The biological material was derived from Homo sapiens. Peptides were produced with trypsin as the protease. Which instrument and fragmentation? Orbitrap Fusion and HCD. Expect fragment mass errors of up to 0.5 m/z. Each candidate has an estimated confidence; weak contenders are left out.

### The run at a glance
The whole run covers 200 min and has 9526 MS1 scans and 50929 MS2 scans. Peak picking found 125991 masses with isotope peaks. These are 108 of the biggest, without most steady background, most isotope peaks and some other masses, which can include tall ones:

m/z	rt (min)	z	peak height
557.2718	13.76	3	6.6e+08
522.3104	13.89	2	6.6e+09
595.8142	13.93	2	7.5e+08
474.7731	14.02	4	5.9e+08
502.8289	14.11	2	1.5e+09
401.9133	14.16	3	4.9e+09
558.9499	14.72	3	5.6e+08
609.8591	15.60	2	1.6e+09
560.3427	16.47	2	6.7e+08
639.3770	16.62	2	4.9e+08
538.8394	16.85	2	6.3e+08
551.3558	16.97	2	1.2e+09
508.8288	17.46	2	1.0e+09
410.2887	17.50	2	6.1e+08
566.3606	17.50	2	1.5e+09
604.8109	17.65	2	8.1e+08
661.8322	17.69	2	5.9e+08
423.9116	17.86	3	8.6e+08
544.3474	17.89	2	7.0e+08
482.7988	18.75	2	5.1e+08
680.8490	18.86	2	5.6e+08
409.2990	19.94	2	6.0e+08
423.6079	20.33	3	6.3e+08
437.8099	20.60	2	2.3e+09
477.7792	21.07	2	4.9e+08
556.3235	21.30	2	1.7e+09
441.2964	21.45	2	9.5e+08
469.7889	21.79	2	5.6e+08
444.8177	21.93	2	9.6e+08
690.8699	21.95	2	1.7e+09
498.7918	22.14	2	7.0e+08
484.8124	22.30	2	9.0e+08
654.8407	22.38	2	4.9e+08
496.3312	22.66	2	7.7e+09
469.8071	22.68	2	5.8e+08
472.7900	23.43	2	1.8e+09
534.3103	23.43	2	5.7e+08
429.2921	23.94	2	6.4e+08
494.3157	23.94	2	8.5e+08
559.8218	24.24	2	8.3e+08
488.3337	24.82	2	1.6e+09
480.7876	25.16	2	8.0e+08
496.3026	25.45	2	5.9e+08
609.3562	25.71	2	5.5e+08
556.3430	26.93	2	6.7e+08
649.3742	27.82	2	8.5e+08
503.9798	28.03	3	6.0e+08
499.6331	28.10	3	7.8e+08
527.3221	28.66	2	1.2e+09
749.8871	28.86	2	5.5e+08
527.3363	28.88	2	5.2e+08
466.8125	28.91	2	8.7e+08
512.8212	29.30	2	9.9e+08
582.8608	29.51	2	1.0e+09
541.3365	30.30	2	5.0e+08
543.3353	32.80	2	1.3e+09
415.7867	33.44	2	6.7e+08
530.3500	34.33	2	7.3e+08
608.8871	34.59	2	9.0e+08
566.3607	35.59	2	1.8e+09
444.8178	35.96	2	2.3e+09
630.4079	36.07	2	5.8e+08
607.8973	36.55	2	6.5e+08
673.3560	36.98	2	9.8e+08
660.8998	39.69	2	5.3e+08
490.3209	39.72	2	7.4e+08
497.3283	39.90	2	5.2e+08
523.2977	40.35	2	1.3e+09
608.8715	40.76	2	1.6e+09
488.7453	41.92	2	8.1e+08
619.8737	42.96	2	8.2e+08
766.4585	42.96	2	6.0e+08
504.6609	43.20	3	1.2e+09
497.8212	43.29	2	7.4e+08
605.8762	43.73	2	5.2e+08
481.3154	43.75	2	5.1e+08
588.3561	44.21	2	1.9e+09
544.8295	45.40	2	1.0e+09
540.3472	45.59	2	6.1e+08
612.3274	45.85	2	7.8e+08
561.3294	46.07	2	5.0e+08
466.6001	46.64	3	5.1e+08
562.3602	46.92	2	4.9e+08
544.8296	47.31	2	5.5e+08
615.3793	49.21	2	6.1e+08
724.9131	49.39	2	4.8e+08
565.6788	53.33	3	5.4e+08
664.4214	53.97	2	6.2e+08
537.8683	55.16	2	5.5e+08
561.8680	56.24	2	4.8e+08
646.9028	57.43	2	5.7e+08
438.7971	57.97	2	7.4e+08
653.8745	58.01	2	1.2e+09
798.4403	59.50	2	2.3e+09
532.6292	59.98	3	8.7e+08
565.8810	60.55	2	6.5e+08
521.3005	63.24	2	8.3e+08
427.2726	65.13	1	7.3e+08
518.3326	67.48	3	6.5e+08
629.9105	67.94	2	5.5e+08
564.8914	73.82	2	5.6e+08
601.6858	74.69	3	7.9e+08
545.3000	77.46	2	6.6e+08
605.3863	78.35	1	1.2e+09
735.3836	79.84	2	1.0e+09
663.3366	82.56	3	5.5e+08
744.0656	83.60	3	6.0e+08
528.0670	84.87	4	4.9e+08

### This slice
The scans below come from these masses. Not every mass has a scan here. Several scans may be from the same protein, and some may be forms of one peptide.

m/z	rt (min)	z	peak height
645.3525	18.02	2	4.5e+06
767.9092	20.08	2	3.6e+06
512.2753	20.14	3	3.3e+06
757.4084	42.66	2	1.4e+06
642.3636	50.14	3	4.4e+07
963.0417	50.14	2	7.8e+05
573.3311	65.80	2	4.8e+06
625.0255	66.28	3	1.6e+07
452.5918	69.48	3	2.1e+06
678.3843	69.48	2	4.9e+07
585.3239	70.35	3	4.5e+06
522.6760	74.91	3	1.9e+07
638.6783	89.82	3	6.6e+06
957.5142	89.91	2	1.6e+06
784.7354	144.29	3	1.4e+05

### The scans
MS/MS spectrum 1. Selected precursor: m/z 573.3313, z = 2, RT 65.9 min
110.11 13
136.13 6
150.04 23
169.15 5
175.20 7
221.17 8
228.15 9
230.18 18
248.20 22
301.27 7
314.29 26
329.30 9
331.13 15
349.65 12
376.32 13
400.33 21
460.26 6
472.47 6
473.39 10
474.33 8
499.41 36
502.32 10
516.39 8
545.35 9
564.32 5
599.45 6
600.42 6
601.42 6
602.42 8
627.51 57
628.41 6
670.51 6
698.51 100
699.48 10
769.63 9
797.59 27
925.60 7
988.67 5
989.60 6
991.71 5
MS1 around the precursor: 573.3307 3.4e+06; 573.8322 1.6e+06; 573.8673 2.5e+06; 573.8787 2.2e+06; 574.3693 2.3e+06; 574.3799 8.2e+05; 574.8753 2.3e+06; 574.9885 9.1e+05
Marked peaks:
150.04 → y1
221.17 → y2
329.30 → b1
400.33 → b2
499.41 → b3
627.51 → b4
698.51 → b5
797.59 → b6
925.60 → b7
331.13 → y3-H2O
502.32 → y5-NH3
301.27 → a1
599.45 → a4
670.51 → a5
564.32 → parent-H2O^2
628.41 → b4+i
699.48 → b5+i
Proposed peptide: (+229.16)-VAVQAVQAM
Assignment confidence: almost certain

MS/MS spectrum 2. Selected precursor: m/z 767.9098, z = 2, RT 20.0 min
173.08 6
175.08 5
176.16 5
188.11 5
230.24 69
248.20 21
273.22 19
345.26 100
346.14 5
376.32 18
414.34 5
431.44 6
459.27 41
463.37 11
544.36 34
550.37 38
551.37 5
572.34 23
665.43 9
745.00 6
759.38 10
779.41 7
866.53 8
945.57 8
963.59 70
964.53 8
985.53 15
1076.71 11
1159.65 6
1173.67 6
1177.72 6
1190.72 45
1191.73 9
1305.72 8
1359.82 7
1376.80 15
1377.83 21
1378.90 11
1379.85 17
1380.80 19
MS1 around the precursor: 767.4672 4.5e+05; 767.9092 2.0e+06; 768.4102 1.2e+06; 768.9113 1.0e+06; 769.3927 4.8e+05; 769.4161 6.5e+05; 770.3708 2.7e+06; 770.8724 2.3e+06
Marked peaks:
376.32 → y1
463.37 → y2
550.37 → y3
665.43 → y4
779.41 → y5
866.53 → y6
963.59 → y7
1076.71 → y8
1190.72 → y9
345.26 → b1
459.27 → b2
572.34 → b3
985.53 → b7
1159.65 → b9
945.57 → y7-H2O
1173.67 → y9-NH3
431.44 → a2
544.36 → a3
551.37 → y3+i
964.53 → y7+i
1191.73 → y9+i
Proposed peptide: (+229.16)-N(+0.98)NLPSNDSSK(+229.16)
Assignment confidence: highly likely
Also possible: (+229.16)-NN(+0.98)LPSNDSSK(+229.16), less likely
The fragments leave the site open.

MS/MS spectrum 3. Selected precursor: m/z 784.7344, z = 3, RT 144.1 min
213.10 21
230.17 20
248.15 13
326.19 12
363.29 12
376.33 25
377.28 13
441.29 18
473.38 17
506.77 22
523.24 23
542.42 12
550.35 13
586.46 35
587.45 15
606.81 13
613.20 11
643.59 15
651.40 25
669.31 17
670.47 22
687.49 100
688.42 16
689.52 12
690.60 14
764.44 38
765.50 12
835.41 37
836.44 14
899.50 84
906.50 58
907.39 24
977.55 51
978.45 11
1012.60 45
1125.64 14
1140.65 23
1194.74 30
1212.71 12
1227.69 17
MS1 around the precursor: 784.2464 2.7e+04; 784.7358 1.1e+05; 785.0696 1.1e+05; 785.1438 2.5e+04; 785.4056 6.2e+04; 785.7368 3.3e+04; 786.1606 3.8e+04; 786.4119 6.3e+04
Marked peaks:
363.29 → y3
523.24 → y4
651.40 → y5
326.19 → y5^2
764.44 → y6
835.41 → y7
906.50 → y8
977.55 → y9
1140.65 → y10
1227.69 → y11
473.38 → b3
586.46 → b4
687.49 → b5
899.50 → b7
1012.60 → b8
1125.64 → b9
1212.71 → b10
606.81 → b10^2
1194.74 → b10-H2O
587.45 → b4+i
765.50 → y6+i
836.44 → y7+i
907.39 → y8+i
978.45 → y9+i
Proposed peptide: (+229.16)-DAGLTPDLLSYAAALQC(+57.02)MGR
Assignment confidence: almost certain

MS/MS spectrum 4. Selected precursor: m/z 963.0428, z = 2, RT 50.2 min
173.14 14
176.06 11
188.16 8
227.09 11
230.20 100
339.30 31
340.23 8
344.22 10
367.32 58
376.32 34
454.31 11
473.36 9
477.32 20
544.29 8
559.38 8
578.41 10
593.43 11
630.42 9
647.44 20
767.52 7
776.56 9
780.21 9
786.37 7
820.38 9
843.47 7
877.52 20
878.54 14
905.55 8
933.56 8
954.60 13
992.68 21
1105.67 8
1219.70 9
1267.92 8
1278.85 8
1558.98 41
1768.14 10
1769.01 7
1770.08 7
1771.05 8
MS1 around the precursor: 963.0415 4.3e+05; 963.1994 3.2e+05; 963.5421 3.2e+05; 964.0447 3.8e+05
Marked peaks:
376.32 → y1
477.32 → y2
647.44 → y4
776.56 → y5
905.55 → y6
992.68 → y7
1105.67 → y8
1219.70 → y9
1558.98 → y12
780.21 → y12^2
367.32 → b1
593.43 → b3
820.38 → b5
933.56 → b6
1278.85 → b9
630.42 → y4-NH3
544.29 → y8-H2O^2
339.30 → a1
Proposed peptide: (+229.16)-HPELNISEEGITK(+229.16)
Assignment confidence: almost certain

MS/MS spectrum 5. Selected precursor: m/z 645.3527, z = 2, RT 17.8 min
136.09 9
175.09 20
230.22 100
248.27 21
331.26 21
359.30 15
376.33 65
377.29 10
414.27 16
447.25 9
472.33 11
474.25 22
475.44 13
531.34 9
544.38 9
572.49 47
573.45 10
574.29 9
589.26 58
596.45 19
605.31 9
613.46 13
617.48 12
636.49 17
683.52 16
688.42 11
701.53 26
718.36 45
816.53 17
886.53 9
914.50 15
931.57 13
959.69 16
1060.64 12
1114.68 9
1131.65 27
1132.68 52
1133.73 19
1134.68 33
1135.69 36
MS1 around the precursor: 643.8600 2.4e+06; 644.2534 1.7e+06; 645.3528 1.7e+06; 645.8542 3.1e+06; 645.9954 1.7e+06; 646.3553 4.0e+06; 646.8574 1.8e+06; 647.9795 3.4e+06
Marked peaks:
376.33 → y1
475.44 → y2
572.49 → y3
701.53 → y4
816.53 → y5
931.57 → y6
359.30 → b1
474.25 → b2
589.26 → b3
718.36 → b4
914.50 → b6
683.52 → y4-H2O
331.26 → a1
886.53 → a6
636.49 → parent-H2O^2
377.29 → y1+i
573.45 → y3+i
Proposed peptide: (+229.16)-EDDEPVK(+229.16)
Assignment confidence: almost certain

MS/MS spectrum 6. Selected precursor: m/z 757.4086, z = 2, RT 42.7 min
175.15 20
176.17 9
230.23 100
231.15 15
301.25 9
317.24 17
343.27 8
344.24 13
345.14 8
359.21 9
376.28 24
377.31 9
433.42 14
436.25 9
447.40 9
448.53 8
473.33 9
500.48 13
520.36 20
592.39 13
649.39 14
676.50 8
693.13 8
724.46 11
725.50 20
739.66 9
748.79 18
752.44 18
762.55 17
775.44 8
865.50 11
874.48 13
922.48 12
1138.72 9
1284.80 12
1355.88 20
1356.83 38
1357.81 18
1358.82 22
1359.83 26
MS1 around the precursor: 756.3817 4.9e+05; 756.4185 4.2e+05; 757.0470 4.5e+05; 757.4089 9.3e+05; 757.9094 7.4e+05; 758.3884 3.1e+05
Marked peaks:
376.28 → y1
433.42 → y2
520.36 → y3
649.39 → y4
762.55 → y5
922.48 → y6
317.24 → b1
592.39 → b3
752.44 → b4
865.50 → b5
1138.72 → b8
359.21 → y1-NH3
436.25 → a2
377.31 → y1+i
Proposed peptide: (+229.16)-SFQC(+57.02)IESGK(+229.16)
Assignment confidence: almost certain

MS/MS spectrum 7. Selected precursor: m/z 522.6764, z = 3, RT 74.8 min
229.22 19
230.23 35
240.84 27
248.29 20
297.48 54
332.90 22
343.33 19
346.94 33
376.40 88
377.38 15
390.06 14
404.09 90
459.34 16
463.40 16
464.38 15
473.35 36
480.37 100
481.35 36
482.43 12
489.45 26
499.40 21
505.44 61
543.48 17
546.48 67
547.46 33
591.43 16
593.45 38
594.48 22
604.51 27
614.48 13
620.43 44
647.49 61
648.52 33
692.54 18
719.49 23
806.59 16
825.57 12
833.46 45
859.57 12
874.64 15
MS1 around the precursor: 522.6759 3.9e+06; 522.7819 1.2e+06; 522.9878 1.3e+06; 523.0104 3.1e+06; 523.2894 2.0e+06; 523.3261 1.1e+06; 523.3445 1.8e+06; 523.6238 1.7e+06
Marked peaks:
376.40 → y1
489.45 → y2
546.48 → y3
647.49 → y4
874.64 → y6
343.33 → b1
480.37 → b2
240.84 → b2^2
593.45 → b3
297.48 → b3^2
692.54 → b4
346.94 → b4^2
806.59 → b5
404.09 → b5^2
377.38 → y1+i
481.35 → b2+i
547.46 → y3+i
648.52 → y4+i
Proposed peptide: (+229.16)-IHLVNLTGLK(+229.16)
Assignment confidence: almost certain

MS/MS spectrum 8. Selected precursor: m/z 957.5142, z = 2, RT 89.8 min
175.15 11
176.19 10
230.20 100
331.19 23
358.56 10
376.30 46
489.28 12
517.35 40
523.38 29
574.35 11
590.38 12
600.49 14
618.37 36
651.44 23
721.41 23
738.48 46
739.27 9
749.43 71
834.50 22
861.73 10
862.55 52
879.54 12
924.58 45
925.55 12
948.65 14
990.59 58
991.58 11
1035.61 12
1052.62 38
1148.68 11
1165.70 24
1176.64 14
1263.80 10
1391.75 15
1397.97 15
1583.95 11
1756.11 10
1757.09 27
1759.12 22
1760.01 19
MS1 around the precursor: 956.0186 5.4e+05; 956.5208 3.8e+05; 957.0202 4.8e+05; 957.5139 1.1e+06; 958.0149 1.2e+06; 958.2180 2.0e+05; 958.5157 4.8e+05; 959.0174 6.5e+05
Marked peaks:
376.30 → y1
523.38 → y2
651.44 → y3
738.48 → y4
924.58 → y5
1052.62 → y6
1165.70 → y7
1397.97 → y9
1583.95 → y11
331.19 → b1
517.35 → b3
618.37 → b4
749.43 → b5
862.55 → b6
990.59 → b7
1176.64 → b8
1263.80 → b9
1391.75 → b10
1035.61 → y6-NH3
574.35 → y7-H2O^2
600.49 → b4-H2O
489.28 → a3
590.38 → a4
834.50 → a6
721.41 → a5 or y4-NH3
1148.68 → y7-NH3 or a8
948.65 → parent-H2O^2
925.55 → y5+i
991.58 → b7+i
Proposed peptide: (+229.16)-TGETMIQWSQFK(+229.16)
Assignment confidence: almost certain

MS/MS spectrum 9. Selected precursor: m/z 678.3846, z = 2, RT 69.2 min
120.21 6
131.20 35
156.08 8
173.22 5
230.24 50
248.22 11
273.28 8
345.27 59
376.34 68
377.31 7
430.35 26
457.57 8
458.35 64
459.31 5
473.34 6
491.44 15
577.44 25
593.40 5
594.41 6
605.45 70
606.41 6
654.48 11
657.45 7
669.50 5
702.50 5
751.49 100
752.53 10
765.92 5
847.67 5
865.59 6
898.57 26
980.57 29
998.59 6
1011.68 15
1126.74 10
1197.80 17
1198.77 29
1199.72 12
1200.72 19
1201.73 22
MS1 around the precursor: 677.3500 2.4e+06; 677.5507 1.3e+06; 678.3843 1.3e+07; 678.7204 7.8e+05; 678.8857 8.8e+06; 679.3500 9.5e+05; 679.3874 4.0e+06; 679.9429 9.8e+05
Marked peaks:
376.34 → y1
491.44 → y2
654.48 → y3
751.49 → y4
898.57 → y5
1011.68 → y6
345.27 → b1
458.35 → b2
605.45 → b3
702.50 → b4
865.59 → b5
980.57 → b6
473.34 → y2-H2O
847.67 → b5-H2O
430.35 → a2
577.44 → a3
669.50 → parent-H2O^2
120.21 → F immonium
377.31 → y1+i
459.31 → b2+i
606.41 → b3+i
752.53 → y4+i
Proposed peptide: (+229.16)-DLFPYDK(+229.16)
Assignment confidence: almost certain

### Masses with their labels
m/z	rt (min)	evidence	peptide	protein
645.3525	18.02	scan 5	(+229.16)-EDDEPVK(+229.16)	HDGFL2
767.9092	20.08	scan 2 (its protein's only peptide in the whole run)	(+229.16)-N(+0.98)NLPSNDSSK(+229.16) (site uncertain)	UBTF (rests on one peptide)
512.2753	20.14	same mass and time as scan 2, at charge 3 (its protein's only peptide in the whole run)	(+229.16)-N(+0.98)NLPSNDSSK(+229.16) (site uncertain)	UBTF (rests on one peptide)
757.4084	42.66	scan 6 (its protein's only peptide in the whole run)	(+229.16)-SFQC(+57.02)IESGK(+229.16)	ZNF28 (or a close relative) (rests on one peptide)
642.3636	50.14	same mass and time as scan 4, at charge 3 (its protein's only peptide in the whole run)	(+229.16)-HPELNISEEGITK(+229.16)	UBTF (rests on one peptide)
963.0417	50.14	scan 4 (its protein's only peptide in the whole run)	(+229.16)-HPELNISEEGITK(+229.16)	UBTF (rests on one peptide)
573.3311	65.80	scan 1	(+229.16)-VAVQAVQAM	GUK1
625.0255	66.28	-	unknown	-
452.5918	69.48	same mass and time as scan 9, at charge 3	(+229.16)-DLFPYDK(+229.16)	HDGFL2
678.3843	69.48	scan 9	(+229.16)-DLFPYDK(+229.16)	HDGFL2
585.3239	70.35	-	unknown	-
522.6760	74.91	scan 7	(+229.16)-IHLVNLTGLK(+229.16)	POLRMT
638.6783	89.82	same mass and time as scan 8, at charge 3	(+229.16)-TGETMIQWSQFK(+229.16)	PPP4R2
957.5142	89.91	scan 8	(+229.16)-TGETMIQWSQFK(+229.16)	PPP4R2
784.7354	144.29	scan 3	(+229.16)-DAGLTPDLLSYAAALQC(+57.02)MGR	POLRMT

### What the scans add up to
- Scans 2 and 4: 2 peptides of Nucleolar transcription factor 1 (UBTF, P17480). These scans cover residues 36-45 and 267-279 of its 764 residues.
- Scans 3 and 7: 2 peptides of DNA-directed RNA polymerase, mitochondrial (POLRMT, O00411). These scans cover residues 289-308 and 843-852 of its 1230 residues.
- Scans 5 and 9: 2 peptides of Hepatoma-derived growth factor-related protein 2 (HDGFL2, Q7Z4V5). These scans cover residues 57-63 and 376-382 of its 671 residues.